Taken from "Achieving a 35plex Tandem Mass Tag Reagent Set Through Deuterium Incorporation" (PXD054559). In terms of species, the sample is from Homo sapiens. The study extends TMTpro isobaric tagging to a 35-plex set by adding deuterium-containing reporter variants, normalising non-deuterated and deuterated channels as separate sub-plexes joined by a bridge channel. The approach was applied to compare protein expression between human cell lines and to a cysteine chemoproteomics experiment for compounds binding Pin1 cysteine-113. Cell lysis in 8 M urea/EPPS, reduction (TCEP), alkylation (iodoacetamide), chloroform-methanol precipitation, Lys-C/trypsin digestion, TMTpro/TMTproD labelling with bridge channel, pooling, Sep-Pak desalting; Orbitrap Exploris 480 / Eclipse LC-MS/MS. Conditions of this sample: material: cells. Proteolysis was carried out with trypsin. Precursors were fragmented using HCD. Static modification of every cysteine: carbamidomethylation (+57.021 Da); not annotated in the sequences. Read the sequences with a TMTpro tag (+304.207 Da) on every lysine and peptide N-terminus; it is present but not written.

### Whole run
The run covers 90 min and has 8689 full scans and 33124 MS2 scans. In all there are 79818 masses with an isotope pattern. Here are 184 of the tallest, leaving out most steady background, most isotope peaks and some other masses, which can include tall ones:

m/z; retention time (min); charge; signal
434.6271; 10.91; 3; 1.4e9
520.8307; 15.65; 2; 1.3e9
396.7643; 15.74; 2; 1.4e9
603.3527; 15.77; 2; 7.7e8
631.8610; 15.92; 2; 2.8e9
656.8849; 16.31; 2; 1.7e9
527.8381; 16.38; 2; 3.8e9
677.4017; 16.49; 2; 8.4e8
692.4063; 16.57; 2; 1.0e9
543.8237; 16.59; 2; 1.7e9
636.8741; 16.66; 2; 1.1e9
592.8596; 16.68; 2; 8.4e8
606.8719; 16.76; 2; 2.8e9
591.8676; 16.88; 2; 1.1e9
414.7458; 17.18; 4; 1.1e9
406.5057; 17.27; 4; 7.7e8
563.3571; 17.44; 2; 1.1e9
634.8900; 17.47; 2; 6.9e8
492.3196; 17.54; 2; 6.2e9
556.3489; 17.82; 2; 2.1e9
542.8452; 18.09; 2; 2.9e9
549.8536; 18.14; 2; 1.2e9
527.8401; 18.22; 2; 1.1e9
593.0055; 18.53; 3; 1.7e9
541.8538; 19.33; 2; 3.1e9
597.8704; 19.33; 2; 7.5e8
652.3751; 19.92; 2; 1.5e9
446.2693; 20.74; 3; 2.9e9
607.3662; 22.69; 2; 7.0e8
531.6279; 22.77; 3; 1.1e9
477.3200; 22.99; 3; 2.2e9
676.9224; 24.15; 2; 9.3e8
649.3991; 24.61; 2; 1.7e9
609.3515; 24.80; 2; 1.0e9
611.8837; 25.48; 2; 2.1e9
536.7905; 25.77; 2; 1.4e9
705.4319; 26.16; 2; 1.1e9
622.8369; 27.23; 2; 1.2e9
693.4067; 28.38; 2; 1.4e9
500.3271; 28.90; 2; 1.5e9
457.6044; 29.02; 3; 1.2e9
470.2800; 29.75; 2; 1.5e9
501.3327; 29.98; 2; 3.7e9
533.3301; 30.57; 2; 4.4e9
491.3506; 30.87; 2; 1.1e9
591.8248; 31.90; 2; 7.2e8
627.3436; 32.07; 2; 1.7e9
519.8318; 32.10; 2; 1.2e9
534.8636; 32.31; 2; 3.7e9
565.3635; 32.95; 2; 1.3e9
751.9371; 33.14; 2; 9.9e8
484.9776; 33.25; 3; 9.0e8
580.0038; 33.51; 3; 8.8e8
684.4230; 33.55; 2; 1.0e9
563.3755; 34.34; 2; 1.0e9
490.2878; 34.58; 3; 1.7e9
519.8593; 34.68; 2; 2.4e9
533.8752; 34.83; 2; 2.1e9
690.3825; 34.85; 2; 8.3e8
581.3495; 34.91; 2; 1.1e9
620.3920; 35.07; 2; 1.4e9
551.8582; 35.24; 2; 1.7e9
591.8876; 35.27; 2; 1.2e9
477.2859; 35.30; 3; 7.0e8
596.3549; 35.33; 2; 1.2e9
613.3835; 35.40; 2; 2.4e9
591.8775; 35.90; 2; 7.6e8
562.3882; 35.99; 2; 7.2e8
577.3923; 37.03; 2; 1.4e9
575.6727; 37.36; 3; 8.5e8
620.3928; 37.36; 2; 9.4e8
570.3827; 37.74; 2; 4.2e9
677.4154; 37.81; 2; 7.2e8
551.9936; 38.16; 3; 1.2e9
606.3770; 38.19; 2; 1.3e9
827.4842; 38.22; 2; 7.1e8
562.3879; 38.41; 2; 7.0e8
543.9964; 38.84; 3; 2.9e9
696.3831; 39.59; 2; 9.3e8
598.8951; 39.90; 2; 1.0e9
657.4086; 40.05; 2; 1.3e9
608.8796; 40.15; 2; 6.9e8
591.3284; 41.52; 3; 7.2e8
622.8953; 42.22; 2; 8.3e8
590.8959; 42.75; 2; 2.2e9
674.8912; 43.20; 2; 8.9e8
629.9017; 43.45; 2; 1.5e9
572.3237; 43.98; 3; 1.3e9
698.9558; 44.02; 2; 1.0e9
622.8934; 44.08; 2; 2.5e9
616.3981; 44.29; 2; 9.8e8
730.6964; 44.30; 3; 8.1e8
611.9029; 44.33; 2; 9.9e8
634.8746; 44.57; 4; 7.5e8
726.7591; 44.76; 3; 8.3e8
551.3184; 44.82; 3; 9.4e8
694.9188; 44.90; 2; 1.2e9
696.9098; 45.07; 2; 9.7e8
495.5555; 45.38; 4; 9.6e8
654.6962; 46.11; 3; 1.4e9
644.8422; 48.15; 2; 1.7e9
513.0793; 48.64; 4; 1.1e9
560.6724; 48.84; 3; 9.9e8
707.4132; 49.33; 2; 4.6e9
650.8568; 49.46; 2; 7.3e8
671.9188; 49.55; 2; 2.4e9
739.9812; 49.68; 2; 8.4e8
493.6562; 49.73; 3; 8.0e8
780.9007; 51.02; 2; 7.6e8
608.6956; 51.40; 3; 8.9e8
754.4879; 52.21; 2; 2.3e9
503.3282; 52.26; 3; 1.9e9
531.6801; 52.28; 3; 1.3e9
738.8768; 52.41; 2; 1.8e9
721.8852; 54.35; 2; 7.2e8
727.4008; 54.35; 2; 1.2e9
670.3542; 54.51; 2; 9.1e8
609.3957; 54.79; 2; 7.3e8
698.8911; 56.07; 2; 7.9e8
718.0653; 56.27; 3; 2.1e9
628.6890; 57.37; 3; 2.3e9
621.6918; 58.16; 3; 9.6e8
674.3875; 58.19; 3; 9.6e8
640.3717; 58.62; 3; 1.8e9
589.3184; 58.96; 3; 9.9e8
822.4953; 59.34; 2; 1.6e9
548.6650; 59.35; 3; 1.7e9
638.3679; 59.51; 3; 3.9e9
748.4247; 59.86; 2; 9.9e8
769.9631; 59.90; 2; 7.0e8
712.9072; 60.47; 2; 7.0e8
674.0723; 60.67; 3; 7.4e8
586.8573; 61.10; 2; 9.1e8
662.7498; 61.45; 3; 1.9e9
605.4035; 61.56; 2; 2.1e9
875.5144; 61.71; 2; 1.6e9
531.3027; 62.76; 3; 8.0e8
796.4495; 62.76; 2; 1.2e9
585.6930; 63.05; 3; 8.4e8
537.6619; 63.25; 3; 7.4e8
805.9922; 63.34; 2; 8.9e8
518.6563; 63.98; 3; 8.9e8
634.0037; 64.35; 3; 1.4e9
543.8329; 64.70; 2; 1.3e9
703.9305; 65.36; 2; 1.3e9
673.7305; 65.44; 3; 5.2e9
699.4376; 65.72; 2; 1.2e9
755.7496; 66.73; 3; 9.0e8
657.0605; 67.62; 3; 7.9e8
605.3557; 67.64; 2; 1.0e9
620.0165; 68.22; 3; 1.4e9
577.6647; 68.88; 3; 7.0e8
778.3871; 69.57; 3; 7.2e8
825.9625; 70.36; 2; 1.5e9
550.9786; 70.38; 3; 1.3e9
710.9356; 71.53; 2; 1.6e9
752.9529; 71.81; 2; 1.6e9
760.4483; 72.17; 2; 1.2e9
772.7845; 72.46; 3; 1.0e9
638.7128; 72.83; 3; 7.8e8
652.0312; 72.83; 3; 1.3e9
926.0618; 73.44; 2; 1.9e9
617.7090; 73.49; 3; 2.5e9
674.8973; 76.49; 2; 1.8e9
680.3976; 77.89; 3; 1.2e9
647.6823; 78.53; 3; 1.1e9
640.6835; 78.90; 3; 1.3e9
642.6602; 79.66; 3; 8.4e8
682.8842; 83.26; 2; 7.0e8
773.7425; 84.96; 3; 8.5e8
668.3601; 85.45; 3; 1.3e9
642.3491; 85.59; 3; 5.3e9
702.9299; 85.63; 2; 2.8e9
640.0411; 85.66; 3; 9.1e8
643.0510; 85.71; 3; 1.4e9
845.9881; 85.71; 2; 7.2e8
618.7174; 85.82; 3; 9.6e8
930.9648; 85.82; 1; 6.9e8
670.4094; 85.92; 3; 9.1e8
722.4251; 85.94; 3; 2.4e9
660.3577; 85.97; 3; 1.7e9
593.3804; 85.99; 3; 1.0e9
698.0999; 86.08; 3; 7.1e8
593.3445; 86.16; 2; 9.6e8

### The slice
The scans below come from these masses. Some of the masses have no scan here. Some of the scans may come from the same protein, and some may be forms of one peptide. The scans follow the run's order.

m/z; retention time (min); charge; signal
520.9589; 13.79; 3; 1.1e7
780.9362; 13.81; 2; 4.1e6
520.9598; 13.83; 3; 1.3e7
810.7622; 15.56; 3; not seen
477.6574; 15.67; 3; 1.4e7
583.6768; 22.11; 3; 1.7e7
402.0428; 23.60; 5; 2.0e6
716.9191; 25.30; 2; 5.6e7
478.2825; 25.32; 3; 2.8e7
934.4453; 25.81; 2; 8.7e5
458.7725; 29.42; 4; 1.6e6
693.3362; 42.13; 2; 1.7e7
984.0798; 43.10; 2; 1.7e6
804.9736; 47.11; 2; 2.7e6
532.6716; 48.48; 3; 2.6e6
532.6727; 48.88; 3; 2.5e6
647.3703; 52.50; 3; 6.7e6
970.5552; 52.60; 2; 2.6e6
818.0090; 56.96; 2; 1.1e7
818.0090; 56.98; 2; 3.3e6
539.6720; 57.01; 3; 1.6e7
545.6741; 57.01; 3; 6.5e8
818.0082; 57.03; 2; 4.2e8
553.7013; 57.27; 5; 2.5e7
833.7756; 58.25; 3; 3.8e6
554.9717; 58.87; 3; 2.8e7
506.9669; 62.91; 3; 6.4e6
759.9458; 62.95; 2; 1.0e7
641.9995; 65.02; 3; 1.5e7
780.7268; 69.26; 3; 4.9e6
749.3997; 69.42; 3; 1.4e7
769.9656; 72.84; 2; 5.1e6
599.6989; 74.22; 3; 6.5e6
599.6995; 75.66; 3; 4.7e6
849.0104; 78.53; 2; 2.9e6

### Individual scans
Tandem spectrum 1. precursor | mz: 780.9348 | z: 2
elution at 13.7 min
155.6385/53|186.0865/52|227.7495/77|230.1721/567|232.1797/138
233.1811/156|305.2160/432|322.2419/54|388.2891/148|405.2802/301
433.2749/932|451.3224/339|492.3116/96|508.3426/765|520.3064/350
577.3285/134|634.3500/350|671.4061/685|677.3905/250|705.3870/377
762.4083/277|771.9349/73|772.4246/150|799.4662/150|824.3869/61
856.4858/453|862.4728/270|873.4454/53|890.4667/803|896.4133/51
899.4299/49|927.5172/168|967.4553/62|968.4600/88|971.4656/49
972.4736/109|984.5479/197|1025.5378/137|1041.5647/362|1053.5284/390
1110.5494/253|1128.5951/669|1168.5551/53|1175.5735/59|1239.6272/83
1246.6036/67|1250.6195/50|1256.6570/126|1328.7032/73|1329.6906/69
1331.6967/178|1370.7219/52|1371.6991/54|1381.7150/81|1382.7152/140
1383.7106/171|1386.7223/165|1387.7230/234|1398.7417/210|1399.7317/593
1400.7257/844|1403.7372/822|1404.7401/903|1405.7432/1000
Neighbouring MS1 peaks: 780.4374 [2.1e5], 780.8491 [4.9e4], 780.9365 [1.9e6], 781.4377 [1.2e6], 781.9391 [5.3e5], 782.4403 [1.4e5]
Interpreted peaks: 186.0865: internal-GQ, 305.2160: intact tag, 405.2802: a1, 433.2749: b1, 451.3224: y1, 492.3116: a2, 508.3426: y2, 520.3064: b2, 577.3285: b3, 634.3500: b4, 671.4061: y3, 677.3905: a5, 705.3870: b5, 762.4083: b6, 771.9349: precursor-H2O++, 772.4246: precursor-NH3++, 799.4662: y4, 856.4858: y5, 862.4728: a7, 873.4454: b7-NH3, 890.4667: b7, 927.5172: y6, 984.5479: y7, 1025.5378: a8, 1041.5647: y8, 1053.5284: b8, 1110.5494: b9, 1128.5951: y9
Peptide call: QSGGAGQYGK
Probability: 0.99
Protein: Elongation factor G, mitochondrial (GFM1, Q96RP9)

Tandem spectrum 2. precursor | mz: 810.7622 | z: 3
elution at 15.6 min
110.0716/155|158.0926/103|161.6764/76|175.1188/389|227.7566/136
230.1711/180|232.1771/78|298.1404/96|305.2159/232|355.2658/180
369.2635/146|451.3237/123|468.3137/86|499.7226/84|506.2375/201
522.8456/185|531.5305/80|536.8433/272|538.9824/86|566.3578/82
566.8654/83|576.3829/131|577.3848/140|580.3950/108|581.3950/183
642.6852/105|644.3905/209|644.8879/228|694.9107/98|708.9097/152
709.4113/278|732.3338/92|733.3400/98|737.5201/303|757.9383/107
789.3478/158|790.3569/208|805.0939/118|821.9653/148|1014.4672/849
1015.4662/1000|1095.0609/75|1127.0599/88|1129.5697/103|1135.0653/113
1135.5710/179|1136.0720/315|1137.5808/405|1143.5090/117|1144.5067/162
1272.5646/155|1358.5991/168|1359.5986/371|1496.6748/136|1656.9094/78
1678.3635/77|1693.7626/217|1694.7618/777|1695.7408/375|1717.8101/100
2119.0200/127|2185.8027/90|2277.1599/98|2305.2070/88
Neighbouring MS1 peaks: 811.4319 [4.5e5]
Interpreted peaks: 110.0716: immonium H, 158.0926: y1-NH3, 175.1188: y1, 298.1404: internal-PEA, 305.2159: intact tag, 369.2635: b1++, 468.3137: b3++, 506.2375: y4, 536.8433: b4++, 644.3905: b6++, 644.8879: b6++ isotope, 708.9097: b7++, 732.3338: y6, 737.5201: b1, 789.3478: y7, 805.0939: precursor-NH3+++, 1014.4672: y9, 1015.4662: y9 isotope, 1143.5090: y10, 1144.5067: y10 isotope, 1358.5991: y12, 1693.7626: y15
Peptide call: KPTHSQEPQGPEAMER
Probability: 0.99
Protein: DNA-directed RNA polymerase I subunit RPA1 (POLR1A, O95602)

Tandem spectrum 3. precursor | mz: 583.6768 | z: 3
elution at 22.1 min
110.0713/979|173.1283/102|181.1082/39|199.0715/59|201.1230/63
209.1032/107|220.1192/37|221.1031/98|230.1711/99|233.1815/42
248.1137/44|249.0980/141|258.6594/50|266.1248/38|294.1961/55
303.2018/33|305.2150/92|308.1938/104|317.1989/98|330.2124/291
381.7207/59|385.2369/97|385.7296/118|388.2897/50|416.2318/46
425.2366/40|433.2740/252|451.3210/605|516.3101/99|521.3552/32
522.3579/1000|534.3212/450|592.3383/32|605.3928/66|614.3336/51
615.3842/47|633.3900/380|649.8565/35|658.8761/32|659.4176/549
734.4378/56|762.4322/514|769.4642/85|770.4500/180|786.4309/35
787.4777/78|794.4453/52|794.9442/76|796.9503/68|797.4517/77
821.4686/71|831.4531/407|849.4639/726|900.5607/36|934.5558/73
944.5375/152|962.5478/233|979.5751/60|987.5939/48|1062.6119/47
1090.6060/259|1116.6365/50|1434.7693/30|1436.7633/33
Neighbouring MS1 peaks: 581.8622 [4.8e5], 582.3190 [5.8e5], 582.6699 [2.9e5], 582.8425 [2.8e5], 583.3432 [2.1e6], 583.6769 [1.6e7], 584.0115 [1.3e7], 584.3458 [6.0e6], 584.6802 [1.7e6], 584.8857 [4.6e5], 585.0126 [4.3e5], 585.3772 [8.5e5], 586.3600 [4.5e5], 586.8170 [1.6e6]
Interpreted peaks: 110.0713: immonium H, 173.1283: internal-TV-CO, 181.1082: internal-HA-CO, 201.1230: internal-TV, 209.1032: internal-HA, 266.1248: internal-QH, 305.2150: intact tag, 330.2124: y3++, 385.7296: y4-NH3++, 433.2740: b1, 451.3210: y1, 516.3101: b2-H2O, 522.3579: y2, 534.3212: b2, 605.3928: a3, 614.3336: b8++, 615.3842: b3-H2O, 633.3900: b3, 649.8565: b9++, 658.8761: y9++, 659.4176: y3, 734.4378: a4, 762.4322: b4, 769.4642: y4-H2O, 770.4500: y4-NH3, 787.4777: y4, 821.4686: a5, 831.4531: b5-H2O, 849.4639: b5, 900.5607: y5, 934.5558: a6, 944.5375: b6-H2O, 962.5478: b6, 987.5939: y6, 1062.6119: a7, 1090.6060: b7, 1116.6365: y7
Peptide call: QTVESIQHAK
Probability: 0.99
Protein: Translation initiation factor IF-2, mitochondrial (MTIF2, P46199)

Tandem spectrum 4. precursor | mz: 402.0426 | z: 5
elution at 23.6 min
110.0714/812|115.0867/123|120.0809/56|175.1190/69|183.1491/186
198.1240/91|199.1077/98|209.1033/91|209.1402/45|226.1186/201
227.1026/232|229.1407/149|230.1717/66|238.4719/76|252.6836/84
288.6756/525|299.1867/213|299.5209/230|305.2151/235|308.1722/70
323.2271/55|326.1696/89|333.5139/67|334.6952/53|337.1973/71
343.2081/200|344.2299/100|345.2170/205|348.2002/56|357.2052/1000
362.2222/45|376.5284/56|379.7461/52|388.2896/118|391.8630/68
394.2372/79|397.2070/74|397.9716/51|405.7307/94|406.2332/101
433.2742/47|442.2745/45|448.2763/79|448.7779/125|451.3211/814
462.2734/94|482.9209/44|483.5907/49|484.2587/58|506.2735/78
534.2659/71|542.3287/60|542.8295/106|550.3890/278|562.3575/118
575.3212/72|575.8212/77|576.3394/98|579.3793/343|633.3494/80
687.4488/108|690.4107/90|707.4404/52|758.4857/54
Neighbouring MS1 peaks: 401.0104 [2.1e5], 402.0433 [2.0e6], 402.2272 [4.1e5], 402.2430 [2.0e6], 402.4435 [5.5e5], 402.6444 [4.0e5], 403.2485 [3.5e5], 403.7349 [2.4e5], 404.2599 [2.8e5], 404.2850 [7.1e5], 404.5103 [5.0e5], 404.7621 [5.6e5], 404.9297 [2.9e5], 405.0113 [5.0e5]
Interpreted peaks: 110.0714: immonium H, 199.1077: internal-PE-CO, 209.1033: internal-AH, 227.1026: internal-PE, 238.4719: b3+++, 288.6756: b2++, 305.2151: intact tag, 308.1722: internal-VAH, 326.1696: internal-PEV, 344.2299: y3++, 348.2002: b3-H2O++, 357.2052: b3++, 379.7461: y4++, 397.2070: internal-PEVA, 405.7307: b4++, 451.3211: y1, 462.2734: b5++, 534.2659: internal-PEVAH, 542.3287: y7++, 550.3890: y2, 575.3212: b7++, 575.8212: b7++ isotope, 576.3394: b2, 687.4488: y3, 758.4857: y4
Peptide call: RDHPLPEVAHVK
Probability: 0.99
Protein: Cytochrome c oxidase subunit 4 isoform 1, mitochondrial (COX4I1, P13073)

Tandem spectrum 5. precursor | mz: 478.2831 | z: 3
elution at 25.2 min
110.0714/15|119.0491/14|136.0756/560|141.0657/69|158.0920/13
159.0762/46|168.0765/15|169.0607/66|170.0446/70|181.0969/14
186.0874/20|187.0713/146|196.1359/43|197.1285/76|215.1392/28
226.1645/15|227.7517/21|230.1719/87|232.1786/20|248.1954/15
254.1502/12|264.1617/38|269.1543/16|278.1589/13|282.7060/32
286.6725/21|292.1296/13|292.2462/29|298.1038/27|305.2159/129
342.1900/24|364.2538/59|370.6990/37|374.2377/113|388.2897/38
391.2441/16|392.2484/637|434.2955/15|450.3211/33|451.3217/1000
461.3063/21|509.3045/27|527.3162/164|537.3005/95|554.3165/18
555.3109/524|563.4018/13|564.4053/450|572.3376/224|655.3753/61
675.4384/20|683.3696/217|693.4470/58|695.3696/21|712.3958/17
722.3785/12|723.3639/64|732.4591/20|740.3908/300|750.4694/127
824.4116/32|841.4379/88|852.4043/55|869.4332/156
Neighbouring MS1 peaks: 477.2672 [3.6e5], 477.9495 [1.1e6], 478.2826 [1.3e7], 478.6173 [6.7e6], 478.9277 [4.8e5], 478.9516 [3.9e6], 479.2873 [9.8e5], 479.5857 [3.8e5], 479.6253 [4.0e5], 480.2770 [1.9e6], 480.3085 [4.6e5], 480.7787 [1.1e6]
Interpreted peaks: 136.0756: immonium Y, 158.0920: internal-QG-CO, 159.0762: internal-GE-CO, 169.0607: internal-GE-H2O, 186.0874: internal-QG, 187.0713: internal-GE, 226.1645: y1++, 282.7060: y2++, 292.1296: internal-YQ, 305.2159: intact tag, 364.2538: a1, 392.2484: b1, 434.2955: y1-NH3, 451.3217: y1, 527.3162: a2, 537.3005: b2-H2O, 555.3109: b2, 564.4053: y2, 655.3753: a3, 675.4384: y3-H2O, 683.3696: b3, 693.4470: y3, 712.3958: a4, 722.3785: b4-H2O, 723.3639: b4-NH3, 732.4591: y4-H2O, 740.3908: b4, 750.4694: y4, 841.4379: a5, 852.4043: b5-NH3, 869.4332: b5
Peptide call: SYQGELK
Probability: 0.99
Protein: Elongation factor G, mitochondrial (GFM1, Q96RP9)

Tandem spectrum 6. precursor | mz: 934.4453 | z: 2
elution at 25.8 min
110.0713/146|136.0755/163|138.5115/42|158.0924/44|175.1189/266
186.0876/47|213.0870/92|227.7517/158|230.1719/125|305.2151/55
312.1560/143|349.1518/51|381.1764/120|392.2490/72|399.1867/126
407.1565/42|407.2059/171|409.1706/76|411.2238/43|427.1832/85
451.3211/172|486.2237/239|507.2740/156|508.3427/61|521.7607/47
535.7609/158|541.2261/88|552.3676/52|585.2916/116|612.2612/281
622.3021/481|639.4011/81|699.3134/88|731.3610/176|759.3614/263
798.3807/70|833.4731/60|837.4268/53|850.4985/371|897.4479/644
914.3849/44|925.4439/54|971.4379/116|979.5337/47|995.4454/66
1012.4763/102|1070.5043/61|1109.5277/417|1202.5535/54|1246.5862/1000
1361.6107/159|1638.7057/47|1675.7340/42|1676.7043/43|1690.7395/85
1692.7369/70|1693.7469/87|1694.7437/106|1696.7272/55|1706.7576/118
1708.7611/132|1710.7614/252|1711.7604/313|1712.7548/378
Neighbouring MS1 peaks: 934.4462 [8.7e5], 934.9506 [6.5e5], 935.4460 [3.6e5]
Interpreted peaks: 110.0713: immonium H, 136.0755: immonium Y, 158.0924: y1-NH3, 175.1189: y1, 213.0870: internal-PD, 305.2151: intact tag, 312.1560: internal-PDV, 392.2490: b1, 407.2059: y3, 411.2238: internal-PDVV, 486.2237: b6++, 507.2740: b2, 535.7609: b7++, 585.2916: b8++, 622.3021: b3, 699.3134: y5, 731.3610: a4, 759.3614: b4, 798.3807: y6, 897.4479: y7, 925.4439: precursor-H2O++, 971.4379: b6, 995.4454: y8-NH3, 1012.4763: y8, 1070.5043: b7, 1109.5277: y9, 1246.5862: y10, 1361.6107: y11
Peptide call: SDDHPDVVYETMR
Probability: 0.99
Protein: DCC-interacting protein 13-alpha (APPL1, Q9UKG1)

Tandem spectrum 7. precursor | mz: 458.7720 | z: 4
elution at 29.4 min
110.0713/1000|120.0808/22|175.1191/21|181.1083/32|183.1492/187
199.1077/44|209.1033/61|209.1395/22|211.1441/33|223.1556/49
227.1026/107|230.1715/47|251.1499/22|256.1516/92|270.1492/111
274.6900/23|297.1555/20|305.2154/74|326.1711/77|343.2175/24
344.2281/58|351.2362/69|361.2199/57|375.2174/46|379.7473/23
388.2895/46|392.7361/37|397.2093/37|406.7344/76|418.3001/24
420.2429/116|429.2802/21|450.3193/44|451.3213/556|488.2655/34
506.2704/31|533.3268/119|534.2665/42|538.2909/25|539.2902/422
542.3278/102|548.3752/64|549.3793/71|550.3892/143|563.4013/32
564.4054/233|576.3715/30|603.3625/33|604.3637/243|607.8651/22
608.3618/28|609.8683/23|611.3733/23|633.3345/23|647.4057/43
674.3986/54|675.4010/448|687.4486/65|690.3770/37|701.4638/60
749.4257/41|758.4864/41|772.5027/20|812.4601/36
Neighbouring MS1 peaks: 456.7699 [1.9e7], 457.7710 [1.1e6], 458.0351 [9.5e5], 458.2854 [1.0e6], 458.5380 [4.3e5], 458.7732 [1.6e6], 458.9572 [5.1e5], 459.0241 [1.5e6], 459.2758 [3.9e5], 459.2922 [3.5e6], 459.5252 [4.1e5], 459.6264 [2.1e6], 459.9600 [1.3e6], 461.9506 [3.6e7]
Relative to scan 4, this peptide measures about 174.12 Da lighter. The peaks in common include scan 4's y1, y2, y3, y3++, y4, y4++ and y7++. Moved by the same mass, divided by the ion's charge: scan 4's b3++ to 270.1492 (b2++ here), b5++ to 375.2174 (b4++ here), b7++ to 488.2655 (b6++ here).
Interpreted peaks: 110.0713: immonium H, 181.1083: internal-AH-CO, 183.1492: internal-PL-CO, 199.1077: internal-PE-CO, 209.1033: internal-AH, 211.1441: internal-PL, 227.1026: internal-PE, 270.1492: b2++, 305.2154: intact tag, 326.1711: internal-PEV, 344.2281: y3++, 375.2174: b4++, 379.7473: y4++, 397.2093: internal-PEVA, 429.2802: y5++, 451.3213: y1, 488.2655: b6++, 533.3268: y7-H2O++, 534.2665: internal-PEVAH, 539.2902: b2, 542.3278: y7++, 550.3892: y2, 633.3345: internal-PEVAHV, 687.4486: y3, 749.4257: b4, 758.4864: y4
Peptide call: D(-18.01)HPLPEVAHVK
Probability: 0.50
Protein: Cytochrome c oxidase subunit 4 isoform 1, mitochondrial (COX4I1, P13073), if the peptide is right

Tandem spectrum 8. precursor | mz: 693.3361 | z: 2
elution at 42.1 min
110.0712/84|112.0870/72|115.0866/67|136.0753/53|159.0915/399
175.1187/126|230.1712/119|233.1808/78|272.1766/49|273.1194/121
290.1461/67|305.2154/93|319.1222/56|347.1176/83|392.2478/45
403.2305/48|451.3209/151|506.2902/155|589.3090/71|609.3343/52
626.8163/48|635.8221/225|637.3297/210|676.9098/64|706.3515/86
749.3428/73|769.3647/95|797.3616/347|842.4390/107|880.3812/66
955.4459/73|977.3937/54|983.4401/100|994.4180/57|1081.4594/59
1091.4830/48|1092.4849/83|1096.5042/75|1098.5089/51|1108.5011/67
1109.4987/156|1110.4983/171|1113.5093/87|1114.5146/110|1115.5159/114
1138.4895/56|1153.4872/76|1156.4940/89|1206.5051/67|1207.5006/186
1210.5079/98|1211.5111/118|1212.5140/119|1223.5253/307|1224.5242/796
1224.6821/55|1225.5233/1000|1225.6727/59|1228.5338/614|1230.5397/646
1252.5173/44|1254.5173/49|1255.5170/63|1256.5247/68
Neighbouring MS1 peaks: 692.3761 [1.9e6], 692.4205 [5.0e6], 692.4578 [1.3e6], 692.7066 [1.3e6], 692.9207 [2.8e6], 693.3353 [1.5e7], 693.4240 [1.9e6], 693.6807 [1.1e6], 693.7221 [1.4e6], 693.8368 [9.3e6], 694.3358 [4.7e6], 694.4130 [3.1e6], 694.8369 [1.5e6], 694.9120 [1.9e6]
Interpreted peaks: 112.0870: immonium R-NH3, 159.0915: immonium W, 273.1194: y2-NH3, 290.1461: y2, 305.2154: intact tag, 392.2478: b1, 403.2305: y3, 506.2902: b2, 589.3090: y4, 609.3343: a3, 626.8163: b7++, 637.3297: b3, 749.3428: y5, 769.3647: a4, 797.3616: b4, 880.3812: y6, 955.4459: a5, 977.3937: y7-NH3, 983.4401: b5, 994.4180: y7
Peptide call: SNMCWLRD
Probability: 0.99
Protein: Mitochondrial-processing peptidase subunit beta (PMPCB, O75439)

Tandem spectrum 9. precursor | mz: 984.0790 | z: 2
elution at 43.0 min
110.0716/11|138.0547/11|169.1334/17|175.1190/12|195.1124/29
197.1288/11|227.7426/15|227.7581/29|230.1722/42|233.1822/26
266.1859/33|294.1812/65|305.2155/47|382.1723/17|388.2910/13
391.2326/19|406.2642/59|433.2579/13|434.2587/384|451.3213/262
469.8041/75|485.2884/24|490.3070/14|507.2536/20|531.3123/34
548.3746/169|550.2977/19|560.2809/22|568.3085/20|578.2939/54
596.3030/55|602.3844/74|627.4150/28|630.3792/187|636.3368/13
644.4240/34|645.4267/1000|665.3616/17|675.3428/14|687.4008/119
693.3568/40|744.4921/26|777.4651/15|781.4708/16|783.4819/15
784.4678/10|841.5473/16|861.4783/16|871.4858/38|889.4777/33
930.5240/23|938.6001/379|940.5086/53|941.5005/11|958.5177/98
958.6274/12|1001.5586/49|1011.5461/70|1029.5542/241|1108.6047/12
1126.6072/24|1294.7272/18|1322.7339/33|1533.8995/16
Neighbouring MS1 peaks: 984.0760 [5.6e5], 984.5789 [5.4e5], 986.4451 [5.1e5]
Interpreted peaks: 169.1334: internal-PV-CO, 195.1124: internal-PP, 197.1288: internal-PV, 294.1812: internal-PPV, 305.2155: intact tag, 391.2326: internal-PPVP, 406.2642: a1, 434.2587: b1, 451.3213: y1, 531.3123: b2, 548.3746: y2, 602.3844: a3, 627.4150: y3-H2O, 630.3792: b3, 645.4267: y3, 687.4008: b4, 744.4921: y4, 841.5473: y5, 871.4858: b6, 930.5240: a7, 938.6001: y6, 940.5086: b7-H2O, 958.5177: b7, 1001.5586: a8, 1011.5461: b8-H2O, 1029.5542: b8, 1108.6047: b9-H2O, 1126.6072: b9, 1294.7272: a11, 1322.7339: b11, 1533.8995: y13
Peptide call: EPVGPSSAPPVPPK
Probability: 0.99
Protein: Regulation of nuclear pre-mRNA domain-containing protein 2 (RPRD2, Q5VT52)

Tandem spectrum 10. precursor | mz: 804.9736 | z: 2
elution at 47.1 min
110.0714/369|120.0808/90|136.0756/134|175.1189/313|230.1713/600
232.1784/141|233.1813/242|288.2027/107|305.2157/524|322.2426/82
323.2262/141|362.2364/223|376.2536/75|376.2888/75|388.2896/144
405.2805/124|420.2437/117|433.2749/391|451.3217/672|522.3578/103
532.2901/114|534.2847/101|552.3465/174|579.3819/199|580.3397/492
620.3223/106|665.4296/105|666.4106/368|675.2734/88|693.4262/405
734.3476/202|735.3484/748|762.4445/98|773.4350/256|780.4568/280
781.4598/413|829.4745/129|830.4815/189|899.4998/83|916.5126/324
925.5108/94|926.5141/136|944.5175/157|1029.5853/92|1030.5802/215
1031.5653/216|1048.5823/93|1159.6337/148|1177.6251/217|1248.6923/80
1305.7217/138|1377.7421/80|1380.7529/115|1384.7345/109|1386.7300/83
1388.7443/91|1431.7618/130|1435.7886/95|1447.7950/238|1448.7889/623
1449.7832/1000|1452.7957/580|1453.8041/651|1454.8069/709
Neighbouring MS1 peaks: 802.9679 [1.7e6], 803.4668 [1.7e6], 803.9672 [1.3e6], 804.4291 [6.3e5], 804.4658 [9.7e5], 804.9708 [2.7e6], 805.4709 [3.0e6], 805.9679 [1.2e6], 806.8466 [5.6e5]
Interpreted peaks: 120.0808: immonium F, 136.0756: immonium Y, 305.2157: intact tag, 362.2364: b1, 405.2805: a2, 433.2749: b2, 451.3217: y1, 552.3465: a3, 579.3819: y2, 580.3397: b3, 665.4296: a4, 666.4106: y3, 693.4262: b4, 762.4445: b5-H2O, 780.4568: b5, 829.4745: y4, 916.5126: y5, 925.5108: b6-H2O, 1029.5853: y6, 1159.6337: y7-NH3
Peptide call: GAFLSYSQK
Probability: 0.90
Protein: DNA-directed RNA polymerase I subunit RPA1 (POLR1A, O95602)

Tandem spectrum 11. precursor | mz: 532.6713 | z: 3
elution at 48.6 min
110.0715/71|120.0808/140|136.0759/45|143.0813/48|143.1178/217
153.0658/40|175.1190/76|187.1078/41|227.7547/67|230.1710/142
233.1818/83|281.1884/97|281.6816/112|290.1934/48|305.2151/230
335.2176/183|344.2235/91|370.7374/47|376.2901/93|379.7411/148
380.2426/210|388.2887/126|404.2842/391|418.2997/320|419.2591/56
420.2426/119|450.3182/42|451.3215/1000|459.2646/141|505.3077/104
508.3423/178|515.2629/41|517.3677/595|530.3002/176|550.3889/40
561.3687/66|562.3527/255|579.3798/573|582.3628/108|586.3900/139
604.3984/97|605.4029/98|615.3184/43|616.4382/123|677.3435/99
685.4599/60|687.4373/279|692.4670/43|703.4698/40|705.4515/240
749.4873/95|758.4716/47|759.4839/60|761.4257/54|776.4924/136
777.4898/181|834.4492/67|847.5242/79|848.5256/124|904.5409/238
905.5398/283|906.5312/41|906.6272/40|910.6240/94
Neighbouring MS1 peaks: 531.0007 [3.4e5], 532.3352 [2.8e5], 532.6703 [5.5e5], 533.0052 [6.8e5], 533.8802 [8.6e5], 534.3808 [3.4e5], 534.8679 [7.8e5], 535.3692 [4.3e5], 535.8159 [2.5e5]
Interpreted peaks: 143.0813: internal-AA, 281.6816: y2-NH3++, 290.1934: y2++, 305.2151: intact tag, 376.2901: a1, 404.2842: b1, 451.3215: y1, 517.3677: b2, 561.3687: y2-H2O, 562.3527: y2-NH3, 579.3798: y2, 586.3900: b3-H2O, 604.3984: b3, 687.4373: b4-H2O, 692.4670: y3, 705.4515: b4, 749.4873: y4, 758.4716: b5-H2O, 776.4924: b5, 847.5242: b6, 904.5409: b7
Peptide call: VLSTAAGIQK
Probability: 0.99
Protein: Zinc finger protein 704 (ZNF704, Q6ZNC4)

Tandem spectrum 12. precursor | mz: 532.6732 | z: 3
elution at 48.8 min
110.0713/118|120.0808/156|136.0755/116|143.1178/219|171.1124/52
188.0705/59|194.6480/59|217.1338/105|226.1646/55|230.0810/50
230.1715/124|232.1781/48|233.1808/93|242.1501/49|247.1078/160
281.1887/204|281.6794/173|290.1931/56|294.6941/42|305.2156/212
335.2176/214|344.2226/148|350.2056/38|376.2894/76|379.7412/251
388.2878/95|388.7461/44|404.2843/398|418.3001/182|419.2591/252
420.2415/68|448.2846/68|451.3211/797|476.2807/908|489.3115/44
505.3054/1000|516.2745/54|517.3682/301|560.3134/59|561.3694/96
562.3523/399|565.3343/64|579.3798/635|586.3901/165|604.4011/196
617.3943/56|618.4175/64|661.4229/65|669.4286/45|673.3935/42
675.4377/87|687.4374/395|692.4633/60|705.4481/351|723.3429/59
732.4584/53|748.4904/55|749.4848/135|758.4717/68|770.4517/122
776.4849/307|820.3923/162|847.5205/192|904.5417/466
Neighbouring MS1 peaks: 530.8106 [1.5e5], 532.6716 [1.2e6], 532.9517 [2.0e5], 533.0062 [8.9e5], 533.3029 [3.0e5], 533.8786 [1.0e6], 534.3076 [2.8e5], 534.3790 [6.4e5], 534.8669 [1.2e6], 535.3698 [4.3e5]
The same precursor as scan 11 and at about the same time. Recurring here: that scan's b5, b6, b7, y1, y2, y2++, y3 and y4.
Interpreted peaks: 143.1178: internal-GI-CO, 171.1124: internal-GI, 226.1646: y1++, 242.1501: internal-IQ, 281.6794: y2-NH3++, 290.1931: y2++, 305.2156: intact tag, 376.2894: a1, 404.2843: b1, 451.3211: y1, 517.3682: b2, 561.3694: y2-H2O, 562.3523: y2-NH3, 579.3798: y2, 586.3901: b3-H2O, 604.4011: b3, 675.4377: y3-NH3, 687.4374: b4-H2O, 692.4633: y3, 705.4481: b4, 732.4584: y4-NH3, 748.4904: a5, 749.4848: y4, 758.4717: b5-H2O, 776.4849: b5, 847.5205: b6, 904.5417: b7
Peptide call: VLSTAAGIQK
Probability: 0.99
Protein: Zinc finger protein 704 (ZNF704, Q6ZNC4)

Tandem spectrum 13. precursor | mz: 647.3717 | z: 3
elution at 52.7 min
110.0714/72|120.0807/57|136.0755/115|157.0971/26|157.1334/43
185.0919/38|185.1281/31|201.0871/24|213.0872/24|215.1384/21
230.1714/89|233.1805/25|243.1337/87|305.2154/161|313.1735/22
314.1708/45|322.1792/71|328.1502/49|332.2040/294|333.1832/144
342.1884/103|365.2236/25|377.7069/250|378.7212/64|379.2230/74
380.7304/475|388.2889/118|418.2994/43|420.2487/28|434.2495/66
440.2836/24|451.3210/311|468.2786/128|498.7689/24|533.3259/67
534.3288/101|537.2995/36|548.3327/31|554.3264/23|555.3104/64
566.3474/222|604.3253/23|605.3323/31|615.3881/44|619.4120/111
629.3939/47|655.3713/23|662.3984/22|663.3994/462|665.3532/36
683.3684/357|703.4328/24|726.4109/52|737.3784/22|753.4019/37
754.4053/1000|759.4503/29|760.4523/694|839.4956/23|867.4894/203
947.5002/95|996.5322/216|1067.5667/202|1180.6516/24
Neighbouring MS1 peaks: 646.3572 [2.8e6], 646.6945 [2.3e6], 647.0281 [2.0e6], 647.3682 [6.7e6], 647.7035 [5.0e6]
Interpreted peaks: 136.0755: immonium Y, 157.1334: internal-AI-CO, 185.0919: internal-PD-CO, 185.1281: internal-AI, 201.0871: internal-EA, 213.0872: internal-PD, 215.1384: internal-IE-CO, 243.1337: internal-IE, 305.2154: intact tag, 314.1708: internal-AIE, 332.2040: y3++, 380.7304: y4++, 440.2836: a1, 451.3210: y1, 468.2786: b1, 537.2995: b2-H2O, 548.3327: y2-H2O, 555.3104: b2, 566.3474: y2, 655.3713: a3, 663.3994: y3, 665.3532: b3-H2O, 683.3684: b3, 726.4109: a4, 737.3784: b4-NH3, 754.4053: b4, 760.4523: y4, 839.4956: a5, 867.4894: b5, 996.5322: b6, 1067.5667: b7, 1180.6516: b8
Peptide call: YSQAIEALPPDK
Probability: 0.99
Protein: Dual specificity protein kinase TTK (TTK, P33981)

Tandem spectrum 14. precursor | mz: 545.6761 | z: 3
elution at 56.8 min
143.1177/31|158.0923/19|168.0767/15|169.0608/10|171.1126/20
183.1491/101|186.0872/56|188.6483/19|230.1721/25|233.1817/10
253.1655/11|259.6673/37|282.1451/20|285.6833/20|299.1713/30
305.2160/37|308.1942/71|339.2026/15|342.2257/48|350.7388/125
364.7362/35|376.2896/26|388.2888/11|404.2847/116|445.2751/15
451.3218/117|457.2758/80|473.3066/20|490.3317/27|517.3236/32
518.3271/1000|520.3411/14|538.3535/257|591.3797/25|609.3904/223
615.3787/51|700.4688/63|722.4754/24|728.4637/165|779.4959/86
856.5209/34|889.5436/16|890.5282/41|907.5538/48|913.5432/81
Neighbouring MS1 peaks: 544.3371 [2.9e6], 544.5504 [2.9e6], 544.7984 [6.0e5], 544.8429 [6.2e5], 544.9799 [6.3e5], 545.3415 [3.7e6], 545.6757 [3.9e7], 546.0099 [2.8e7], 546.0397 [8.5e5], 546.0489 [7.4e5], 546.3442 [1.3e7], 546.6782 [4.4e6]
Interpreted peaks: 143.1177: internal-GL-CO, 158.0923: internal-QG-CO, 171.1126: internal-GL, 186.0872: internal-QG, 299.1713: internal-IQG, 305.2160: intact tag, 339.2026: internal-PIQ, 376.2896: a1, 404.2847: b1, 445.2751: y6-H2O++, 451.3218: y1, 490.3317: a2, 518.3271: b2, 520.3411: y2-H2O, 538.3535: y2, 591.3797: y3-H2O, 609.3904: y3, 615.3787: b3, 700.4688: a4, 722.4754: y4, 728.4637: b4, 779.4959: y5, 856.5209: b5, 889.5436: y6-H2O, 890.5282: y6-NH3, 907.5538: y6, 913.5432: b6
Peptide call: VNPIQGLASK
Probability: 0.99
Protein: Cytochrome c oxidase subunit 4 isoform 1, mitochondrial (COX4I1, P13073)

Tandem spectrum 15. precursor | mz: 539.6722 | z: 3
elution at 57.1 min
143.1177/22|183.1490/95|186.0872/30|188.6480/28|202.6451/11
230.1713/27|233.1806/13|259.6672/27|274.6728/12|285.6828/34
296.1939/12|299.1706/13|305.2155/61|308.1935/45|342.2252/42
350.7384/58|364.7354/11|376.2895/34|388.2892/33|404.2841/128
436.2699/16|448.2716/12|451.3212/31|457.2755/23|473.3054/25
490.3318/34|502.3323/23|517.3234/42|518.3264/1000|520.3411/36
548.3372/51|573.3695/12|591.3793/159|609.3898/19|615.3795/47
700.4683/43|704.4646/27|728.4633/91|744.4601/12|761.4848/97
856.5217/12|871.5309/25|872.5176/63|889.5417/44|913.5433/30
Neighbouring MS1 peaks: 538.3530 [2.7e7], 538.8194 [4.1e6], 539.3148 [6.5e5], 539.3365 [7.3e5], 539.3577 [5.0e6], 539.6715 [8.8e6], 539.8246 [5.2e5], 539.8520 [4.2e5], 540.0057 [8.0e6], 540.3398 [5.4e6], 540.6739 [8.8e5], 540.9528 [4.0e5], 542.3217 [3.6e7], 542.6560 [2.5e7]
Relative to scan 14, the neutral mass is about 18.01 Da lighter. The peaks in common include scan 14's b1, b2, b3, b4, b5, b6 and y1. Shifted by that mass: that scan's y2 to 520.3411, y3 to 591.3793, y4 to 704.4646, y5 to 761.4848, y6 to 889.5417.
Interpreted peaks: 186.0872: internal-QG, 296.1939: y3++, 299.1706: internal-IQG, 305.2155: intact tag, 376.2895: a1, 404.2841: b1, 436.2699: y6-H2O++, 451.3212: y1, 490.3318: a2, 502.3323: y2-H2O, 518.3264: b2, 520.3411: y2, 573.3695: y3-H2O, 591.3793: y3, 615.3795: b3, 700.4683: a4, 704.4646: y4, 728.4633: b4, 744.4601: y5-NH3, 761.4848: y5, 856.5217: b5, 871.5309: y6-H2O, 872.5176: y6-NH3, 889.5417: y6, 913.5433: b6
Peptide call: VNPIQGLAS(-18.01)K
Probability: 0.90
Protein: Cytochrome c oxidase subunit 4 isoform 1, mitochondrial (COX4I1, P13073)

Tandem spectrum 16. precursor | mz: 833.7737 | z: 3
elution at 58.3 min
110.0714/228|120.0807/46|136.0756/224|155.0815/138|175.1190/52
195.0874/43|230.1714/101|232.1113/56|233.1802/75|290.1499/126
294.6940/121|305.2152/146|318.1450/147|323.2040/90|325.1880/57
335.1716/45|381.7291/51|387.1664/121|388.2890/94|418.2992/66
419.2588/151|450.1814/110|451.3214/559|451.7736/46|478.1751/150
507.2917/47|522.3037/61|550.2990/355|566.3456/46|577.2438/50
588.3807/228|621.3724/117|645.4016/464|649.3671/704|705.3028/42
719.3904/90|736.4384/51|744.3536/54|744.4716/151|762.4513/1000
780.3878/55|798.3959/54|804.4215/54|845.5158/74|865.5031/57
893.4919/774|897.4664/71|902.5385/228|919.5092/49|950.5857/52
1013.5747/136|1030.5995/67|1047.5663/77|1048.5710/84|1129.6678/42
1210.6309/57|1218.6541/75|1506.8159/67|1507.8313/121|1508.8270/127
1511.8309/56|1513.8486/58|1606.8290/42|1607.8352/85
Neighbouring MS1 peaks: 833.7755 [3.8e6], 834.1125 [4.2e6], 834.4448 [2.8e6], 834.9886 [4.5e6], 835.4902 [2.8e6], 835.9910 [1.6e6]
Interpreted peaks: 110.0714: immonium H, 136.0756: immonium Y, 155.0815: internal-PG, 195.0874: internal-GH, 294.6940: y2++, 305.2152: intact tag, 318.1450: internal-PGY, 323.2040: y3++, 419.2588: b1, 451.3214: y1, 451.7736: y6++, 478.1751: internal-PGYC, 507.2917: y7-NH3++, 522.3037: a2, 550.2990: b2, 577.2438: internal-PGYCV, 588.3807: y2, 621.3724: a3, 645.4016: y3, 649.3671: b3, 705.3028: internal-PGYCVQ, 744.4716: y4, 762.4513: b4, 845.5158: y5, 865.5031: a5, 893.4919: b5, 902.5385: y6, 1013.5747: y7-NH3, 1030.5995: y7, 1047.5663: b7, 1048.5710: b7 isotope, 1129.6678: y8, 1210.6309: b8, 1606.8290: y12
Peptide call: NMVIMPGYCVQGTVGHK
Probability: 0.90
Protein: Integrator complex subunit 11 (INTS11, Q5TA45)

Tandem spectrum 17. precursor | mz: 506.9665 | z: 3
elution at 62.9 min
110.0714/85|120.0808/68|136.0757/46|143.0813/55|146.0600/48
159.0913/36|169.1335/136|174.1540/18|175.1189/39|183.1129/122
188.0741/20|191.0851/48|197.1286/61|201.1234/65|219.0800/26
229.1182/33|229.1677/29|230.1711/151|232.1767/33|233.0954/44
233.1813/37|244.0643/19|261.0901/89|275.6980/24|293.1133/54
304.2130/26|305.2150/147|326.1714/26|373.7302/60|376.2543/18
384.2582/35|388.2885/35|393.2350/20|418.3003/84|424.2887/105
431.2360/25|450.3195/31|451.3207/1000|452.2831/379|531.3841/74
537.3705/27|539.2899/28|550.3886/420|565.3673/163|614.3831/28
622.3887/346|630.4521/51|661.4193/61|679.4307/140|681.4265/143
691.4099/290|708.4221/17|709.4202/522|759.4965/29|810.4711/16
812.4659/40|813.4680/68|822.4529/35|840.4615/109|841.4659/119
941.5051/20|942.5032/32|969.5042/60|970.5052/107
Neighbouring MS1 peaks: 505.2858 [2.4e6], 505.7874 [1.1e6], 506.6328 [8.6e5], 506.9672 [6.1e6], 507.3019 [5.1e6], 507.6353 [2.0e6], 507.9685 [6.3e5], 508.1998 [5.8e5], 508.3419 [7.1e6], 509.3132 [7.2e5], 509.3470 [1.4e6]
Interpreted peaks: 120.0808: immonium F, 191.0851: internal-SM-CO, 201.1234: internal-EV-CO, 219.0800: internal-SM, 229.1182: internal-EV, 233.0954: internal-ME-CO, 261.0901: internal-ME, 275.6980: y2++, 305.2150: intact tag, 424.2887: a1, 451.3207: y1, 452.2831: b1, 537.3705: a2, 550.3886: y2, 565.3673: b2, 622.3887: b3, 661.4193: y3-H2O, 679.4307: y3, 681.4265: a4, 691.4099: b4-H2O, 709.4202: b4, 810.4711: y4, 812.4659: a5, 822.4529: b5-H2O, 840.4615: b5, 941.5051: a6, 969.5042: b6
Peptide call: FLGSMEVK
Probability: 0.99
Protein: DCC-interacting protein 13-alpha (APPL1, Q9UKG1)

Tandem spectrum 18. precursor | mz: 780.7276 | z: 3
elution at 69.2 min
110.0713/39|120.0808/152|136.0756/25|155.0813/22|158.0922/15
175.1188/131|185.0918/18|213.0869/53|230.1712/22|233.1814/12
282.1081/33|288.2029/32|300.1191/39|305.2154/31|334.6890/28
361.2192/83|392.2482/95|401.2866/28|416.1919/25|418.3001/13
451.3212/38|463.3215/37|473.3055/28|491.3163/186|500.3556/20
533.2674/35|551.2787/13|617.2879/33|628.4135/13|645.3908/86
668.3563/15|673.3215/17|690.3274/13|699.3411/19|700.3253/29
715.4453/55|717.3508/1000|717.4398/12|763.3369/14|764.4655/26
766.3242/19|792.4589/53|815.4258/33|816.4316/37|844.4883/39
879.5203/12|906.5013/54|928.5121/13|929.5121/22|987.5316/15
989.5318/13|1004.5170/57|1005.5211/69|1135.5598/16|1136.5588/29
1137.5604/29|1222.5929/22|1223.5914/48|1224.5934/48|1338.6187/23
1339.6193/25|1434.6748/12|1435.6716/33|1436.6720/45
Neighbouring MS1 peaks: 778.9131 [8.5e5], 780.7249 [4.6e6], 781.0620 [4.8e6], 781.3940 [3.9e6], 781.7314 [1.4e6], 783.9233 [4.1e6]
Interpreted peaks: 120.0808: immonium F, 158.0922: y1-NH3, 175.1188: y1, 282.1081: internal-PDS-H2O, 288.2029: y2, 300.1191: internal-PDS, 305.2154: intact tag, 392.2482: b1, 401.2866: y3, 416.1919: internal-PGFN, 463.3215: a2, 473.3055: b2-H2O, 491.3163: b2, 500.3556: y4, 617.2879: y16+++, 628.4135: y5, 645.3908: b4, 715.4453: y6, 764.4655: a5, 792.4589: b5, 844.4883: y7, 906.5013: b6, 1004.5170: y8, 1005.5211: y8 isotope, 1135.5598: y9, 1222.5929: y10, 1434.6748: y12
Peptide call: SVPGFNPDSMCESQVIIR
Probability: 0.99
Protein: DNA-directed RNA polymerase I subunit RPA1 (POLR1A, O95602)

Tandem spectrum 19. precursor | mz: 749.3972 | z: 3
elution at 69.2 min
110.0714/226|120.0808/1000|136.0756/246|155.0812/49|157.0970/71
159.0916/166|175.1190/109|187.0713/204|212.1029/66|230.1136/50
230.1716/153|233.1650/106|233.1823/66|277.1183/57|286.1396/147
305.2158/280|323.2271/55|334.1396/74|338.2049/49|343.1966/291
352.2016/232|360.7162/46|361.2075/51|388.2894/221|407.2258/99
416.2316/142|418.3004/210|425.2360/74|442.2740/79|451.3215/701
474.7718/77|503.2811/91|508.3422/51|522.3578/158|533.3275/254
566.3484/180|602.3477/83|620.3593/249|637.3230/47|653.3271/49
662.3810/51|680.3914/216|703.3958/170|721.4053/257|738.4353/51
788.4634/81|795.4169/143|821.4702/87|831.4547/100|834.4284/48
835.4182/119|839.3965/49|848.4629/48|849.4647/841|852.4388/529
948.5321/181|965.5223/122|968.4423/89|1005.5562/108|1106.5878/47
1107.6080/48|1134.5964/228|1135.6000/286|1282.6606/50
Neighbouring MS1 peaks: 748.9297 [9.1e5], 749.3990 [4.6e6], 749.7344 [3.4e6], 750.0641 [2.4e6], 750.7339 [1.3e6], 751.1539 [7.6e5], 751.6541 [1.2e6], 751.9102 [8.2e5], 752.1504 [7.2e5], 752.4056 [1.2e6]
Interpreted peaks: 120.0808: immonium F, 157.0970: internal-VG, 187.0713: internal-GE, 212.1029: internal-TQ-H2O, 230.1136: internal-TQ, 277.1183: internal-EF, 286.1396: internal-VGE, 305.2158: intact tag, 334.1396: internal-GEF, 418.3004: b1, 451.3215: y1, 533.3275: b2, 566.3484: y2, 602.3477: b3-H2O, 620.3593: b3, 662.3810: y3-H2O, 680.3914: y3, 703.3958: b4-H2O, 721.4053: b4, 795.4169: y4, 821.4702: a5, 831.4547: b5-H2O, 834.4284: y5-H2O, 835.4182: y5-NH3, 849.4647: b5, 852.4388: y5, 948.5321: b6, 965.5223: y6, 1005.5562: b7, 1134.5964: b8, 1135.6000: b8 isotope
Peptide call: LDSTQVGEFLGDNDK
Probability: 0.99
Protein: Brefeldin A-inhibited guanine nucleotide-exchange protein 1 (ARFGEF1, Q9Y6D6)

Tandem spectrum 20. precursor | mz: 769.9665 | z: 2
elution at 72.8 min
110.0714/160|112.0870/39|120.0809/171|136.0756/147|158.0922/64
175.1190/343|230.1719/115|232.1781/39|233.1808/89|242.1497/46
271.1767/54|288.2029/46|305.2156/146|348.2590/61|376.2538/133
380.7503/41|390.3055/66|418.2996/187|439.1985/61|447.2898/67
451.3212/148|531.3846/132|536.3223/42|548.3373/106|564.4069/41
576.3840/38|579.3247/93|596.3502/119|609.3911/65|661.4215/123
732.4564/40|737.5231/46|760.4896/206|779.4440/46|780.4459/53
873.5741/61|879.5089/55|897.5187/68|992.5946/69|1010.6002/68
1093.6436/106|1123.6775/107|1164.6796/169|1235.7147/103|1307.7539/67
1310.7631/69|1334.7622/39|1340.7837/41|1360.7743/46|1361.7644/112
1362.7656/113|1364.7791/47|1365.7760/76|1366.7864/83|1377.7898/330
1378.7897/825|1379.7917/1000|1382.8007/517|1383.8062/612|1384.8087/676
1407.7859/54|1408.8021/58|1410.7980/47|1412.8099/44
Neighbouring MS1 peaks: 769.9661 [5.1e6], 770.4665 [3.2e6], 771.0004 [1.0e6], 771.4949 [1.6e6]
Interpreted peaks: 112.0870: immonium R-NH3, 136.0756: immonium Y, 158.0922: y1-NH3, 175.1190: y1, 271.1767: y2-NH3, 288.2029: y2, 305.2156: intact tag, 348.2590: a1, 376.2538: b1, 447.2898: b2, 548.3373: b3, 661.4215: b4, 760.4896: b5, 779.4440: y6, 873.5741: b6
Peptide call: AATIVLQSYLR
Probability: 0.99
Protein: Unconventional myosin-Va (MYO5A, Q9Y4I1)

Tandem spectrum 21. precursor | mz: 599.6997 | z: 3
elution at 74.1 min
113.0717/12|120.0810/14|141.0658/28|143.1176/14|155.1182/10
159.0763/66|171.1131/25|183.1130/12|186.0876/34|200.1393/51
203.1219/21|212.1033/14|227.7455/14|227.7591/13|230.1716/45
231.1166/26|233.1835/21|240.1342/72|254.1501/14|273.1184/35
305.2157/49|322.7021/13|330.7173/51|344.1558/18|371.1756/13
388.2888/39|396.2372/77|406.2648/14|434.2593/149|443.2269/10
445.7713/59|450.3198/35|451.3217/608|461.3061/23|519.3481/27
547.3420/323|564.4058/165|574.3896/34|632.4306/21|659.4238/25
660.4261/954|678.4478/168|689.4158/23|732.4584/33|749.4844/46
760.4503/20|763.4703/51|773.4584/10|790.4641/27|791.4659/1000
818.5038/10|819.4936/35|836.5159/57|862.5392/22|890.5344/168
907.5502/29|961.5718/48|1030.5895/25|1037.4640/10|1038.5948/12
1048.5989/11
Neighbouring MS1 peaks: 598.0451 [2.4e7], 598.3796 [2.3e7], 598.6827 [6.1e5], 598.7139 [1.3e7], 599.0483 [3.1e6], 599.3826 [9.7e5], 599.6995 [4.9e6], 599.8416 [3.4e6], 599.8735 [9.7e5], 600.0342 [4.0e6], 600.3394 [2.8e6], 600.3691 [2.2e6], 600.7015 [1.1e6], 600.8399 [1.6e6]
Interpreted peaks: 141.0658: internal-AS-H2O, 143.1176: internal-VA-CO, 159.0763: internal-AS, 171.1131: internal-VA, 186.0876: internal-AN, 203.1219: internal-MV-CO, 231.1166: internal-MV, 273.1184: internal-SAN, 305.2157: intact tag, 344.1558: internal-ASAN, 406.2648: a1, 434.2593: b1, 445.7713: y6-NH3++, 451.3217: y1, 519.3481: a2, 547.3420: b2, 564.4058: y2, 632.4306: a3, 660.4261: b3, 678.4478: y3, 732.4584: y4-NH3, 749.4844: y4, 763.4703: a4, 773.4584: b4-H2O, 791.4659: b4, 818.5038: y5-H2O, 819.4936: y5-NH3, 836.5159: y5, 862.5392: a5, 890.5344: b5, 907.5502: y6, 961.5718: b6, 1030.5895: b7-H2O, 1048.5989: b7
Peptide call: EILMVASANIK
Probability: 0.99
Protein: DNA-directed RNA polymerase I subunit RPA1 (POLR1A, O95602)

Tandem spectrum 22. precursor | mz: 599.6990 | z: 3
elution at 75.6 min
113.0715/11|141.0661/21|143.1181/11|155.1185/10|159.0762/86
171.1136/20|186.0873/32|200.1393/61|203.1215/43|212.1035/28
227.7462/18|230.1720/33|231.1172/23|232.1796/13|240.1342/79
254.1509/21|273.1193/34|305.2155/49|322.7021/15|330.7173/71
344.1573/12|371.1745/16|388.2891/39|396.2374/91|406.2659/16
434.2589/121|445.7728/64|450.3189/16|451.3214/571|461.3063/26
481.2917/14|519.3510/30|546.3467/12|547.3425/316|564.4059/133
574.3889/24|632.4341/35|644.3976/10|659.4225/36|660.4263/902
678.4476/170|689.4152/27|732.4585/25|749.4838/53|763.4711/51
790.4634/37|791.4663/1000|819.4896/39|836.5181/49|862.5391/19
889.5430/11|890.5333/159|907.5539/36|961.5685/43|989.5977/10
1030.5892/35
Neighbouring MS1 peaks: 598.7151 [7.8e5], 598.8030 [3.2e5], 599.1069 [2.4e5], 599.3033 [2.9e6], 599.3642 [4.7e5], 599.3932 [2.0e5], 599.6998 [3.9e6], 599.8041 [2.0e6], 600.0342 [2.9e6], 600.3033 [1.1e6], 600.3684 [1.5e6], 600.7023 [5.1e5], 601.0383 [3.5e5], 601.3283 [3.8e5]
Same precursor as scan 21, but 2 min later. Recurring here: that scan's b5, b6, y1, y2, y3, y4, y5 and y6.
Interpreted peaks: 141.0661: internal-AS-H2O, 143.1181: internal-VA-CO, 159.0762: internal-AS, 171.1136: internal-VA, 186.0873: internal-AN, 203.1215: internal-MV-CO, 231.1172: internal-MV, 273.1193: internal-SAN, 305.2155: intact tag, 344.1573: internal-ASAN, 406.2659: a1, 434.2589: b1, 445.7728: y6-NH3++, 451.3214: y1, 519.3510: a2, 547.3425: b2, 564.4059: y2, 632.4341: a3, 660.4263: b3, 678.4476: y3, 732.4585: y4-NH3, 749.4838: y4, 763.4711: a4, 791.4663: b4, 819.4896: y5-NH3, 836.5181: y5, 862.5391: a5, 889.5430: y6-H2O, 890.5333: b5, 907.5539: y6, 961.5685: b6, 989.5977: y7-NH3, 1030.5892: b7-H2O
Peptide call: EILMVASANIK
Probability: 0.99
Protein: DNA-directed RNA polymerase I subunit RPA1 (POLR1A, O95602)

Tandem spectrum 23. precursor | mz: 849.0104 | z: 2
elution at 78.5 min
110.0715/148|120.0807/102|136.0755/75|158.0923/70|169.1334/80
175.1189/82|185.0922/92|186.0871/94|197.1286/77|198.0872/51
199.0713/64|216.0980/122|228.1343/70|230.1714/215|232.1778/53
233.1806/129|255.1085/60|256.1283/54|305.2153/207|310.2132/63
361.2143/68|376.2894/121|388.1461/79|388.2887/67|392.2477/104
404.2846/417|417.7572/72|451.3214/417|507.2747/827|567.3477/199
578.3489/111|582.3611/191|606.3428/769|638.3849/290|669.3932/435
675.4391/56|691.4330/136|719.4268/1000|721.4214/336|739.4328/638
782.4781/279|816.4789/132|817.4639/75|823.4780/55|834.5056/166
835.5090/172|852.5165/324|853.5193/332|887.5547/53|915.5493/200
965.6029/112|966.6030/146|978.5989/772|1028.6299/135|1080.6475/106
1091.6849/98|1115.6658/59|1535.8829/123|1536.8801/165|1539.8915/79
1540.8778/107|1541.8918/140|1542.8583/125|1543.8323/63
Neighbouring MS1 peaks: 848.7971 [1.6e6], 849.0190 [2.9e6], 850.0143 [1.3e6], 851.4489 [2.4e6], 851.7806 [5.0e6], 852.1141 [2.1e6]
Interpreted peaks: 169.1334: internal-PV-CO, 197.1286: internal-PV, 305.2153: intact tag, 310.2132: internal-VLP, 392.2477: b1, 451.3214: y1, 507.2747: b2, 578.3489: a3, 582.3611: y2, 606.3428: b3, 669.3932: y3, 691.4330: a4, 719.4268: b4, 782.4781: y4, 816.4789: b5, 887.5547: a6, 915.5493: b6, 978.5989: y6, 1028.6299: b7, 1091.6849: y7, 1115.6658: b8
Peptide call: SDVLPVLSMK
Probability: 0.99
Protein: Protein AAR2 homolog (AAR2, Q9Y312)

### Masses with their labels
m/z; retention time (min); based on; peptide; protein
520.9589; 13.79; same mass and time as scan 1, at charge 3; QSGGAGQYGK; GFM1
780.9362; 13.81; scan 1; QSGGAGQYGK; GFM1
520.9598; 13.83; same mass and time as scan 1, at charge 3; QSGGAGQYGK; GFM1
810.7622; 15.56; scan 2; KPTHSQEPQGPEAMER; POLR1A
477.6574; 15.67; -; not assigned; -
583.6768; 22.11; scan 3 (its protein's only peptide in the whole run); QTVESIQHAK; MTIF2 (rests on one peptide)
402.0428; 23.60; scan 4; RDHPLPEVAHVK; COX4I1
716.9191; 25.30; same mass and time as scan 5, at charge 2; SYQGELK; GFM1
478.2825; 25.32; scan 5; SYQGELK; GFM1
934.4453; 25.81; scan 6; SDDHPDVVYETMR; APPL1
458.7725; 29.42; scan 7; D(-18.01)HPLPEVAHVK (uncertain); COX4I1, if the peptide is right
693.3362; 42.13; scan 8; SNMCWLRD; PMPCB
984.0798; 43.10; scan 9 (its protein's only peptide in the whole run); EPVGPSSAPPVPPK; RPRD2 (rests on one peptide)
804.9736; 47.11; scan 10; GAFLSYSQK; POLR1A
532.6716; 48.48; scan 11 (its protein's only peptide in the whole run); VLSTAAGIQK; ZNF704 (rests on one peptide)
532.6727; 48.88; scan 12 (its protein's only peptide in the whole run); VLSTAAGIQK; ZNF704 (rests on one peptide)
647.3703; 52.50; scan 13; YSQAIEALPPDK; TTK
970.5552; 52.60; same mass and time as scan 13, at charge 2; YSQAIEALPPDK; TTK
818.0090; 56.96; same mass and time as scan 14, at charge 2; VNPIQGLASK; COX4I1
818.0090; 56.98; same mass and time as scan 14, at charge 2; VNPIQGLASK; COX4I1
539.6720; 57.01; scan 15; VNPIQGLAS(-18.01)K; COX4I1
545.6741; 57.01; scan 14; VNPIQGLASK; COX4I1
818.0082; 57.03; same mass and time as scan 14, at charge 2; VNPIQGLASK; COX4I1
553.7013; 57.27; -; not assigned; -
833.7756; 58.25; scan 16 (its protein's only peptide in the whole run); NMVIMPGYCVQGTVGHK; INTS11 (rests on one peptide)
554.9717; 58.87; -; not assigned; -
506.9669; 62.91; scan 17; FLGSMEVK; APPL1
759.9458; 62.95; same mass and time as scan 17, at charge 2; FLGSMEVK; APPL1
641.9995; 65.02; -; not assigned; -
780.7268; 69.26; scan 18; SVPGFNPDSMCESQVIIR; POLR1A
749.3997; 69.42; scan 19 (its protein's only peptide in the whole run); LDSTQVGEFLGDNDK; ARFGEF1 (rests on one peptide)
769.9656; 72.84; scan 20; AATIVLQSYLR; MYO5A
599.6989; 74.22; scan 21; EILMVASANIK; POLR1A
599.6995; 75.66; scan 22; EILMVASANIK; POLR1A
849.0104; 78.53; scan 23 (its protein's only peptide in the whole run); SDVLPVLSMK; AAR2 (rests on one peptide)

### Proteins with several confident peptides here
- Scans 1 and 5: 2 peptides of Elongation factor G, mitochondrial (GFM1, Q96RP9). These scans cover residues 373-379 and 542-551 of its 751 residues.
- Scans 2, 10, 18, 21 and 22: 4 peptides of DNA-directed RNA polymerase I subunit RPA1 (POLR1A, O95602). These scans cover residues 723-740, 1087-1095, 1250-1260 and 1485-1500 of its 1720 residues.
- Scans 4, 14 and 15: 2 peptides of Cytochrome c oxidase subunit 4 isoform 1, mitochondrial (COX4I1, P13073). These scans cover residues 42-53 and 150-159 of its 169 residues. Scan 7 may belong here too.
- Scans 6 and 17: 2 peptides of DCC-interacting protein 13-alpha (APPL1, Q9UKG1). These scans cover residues 506-526 of its 709 residues.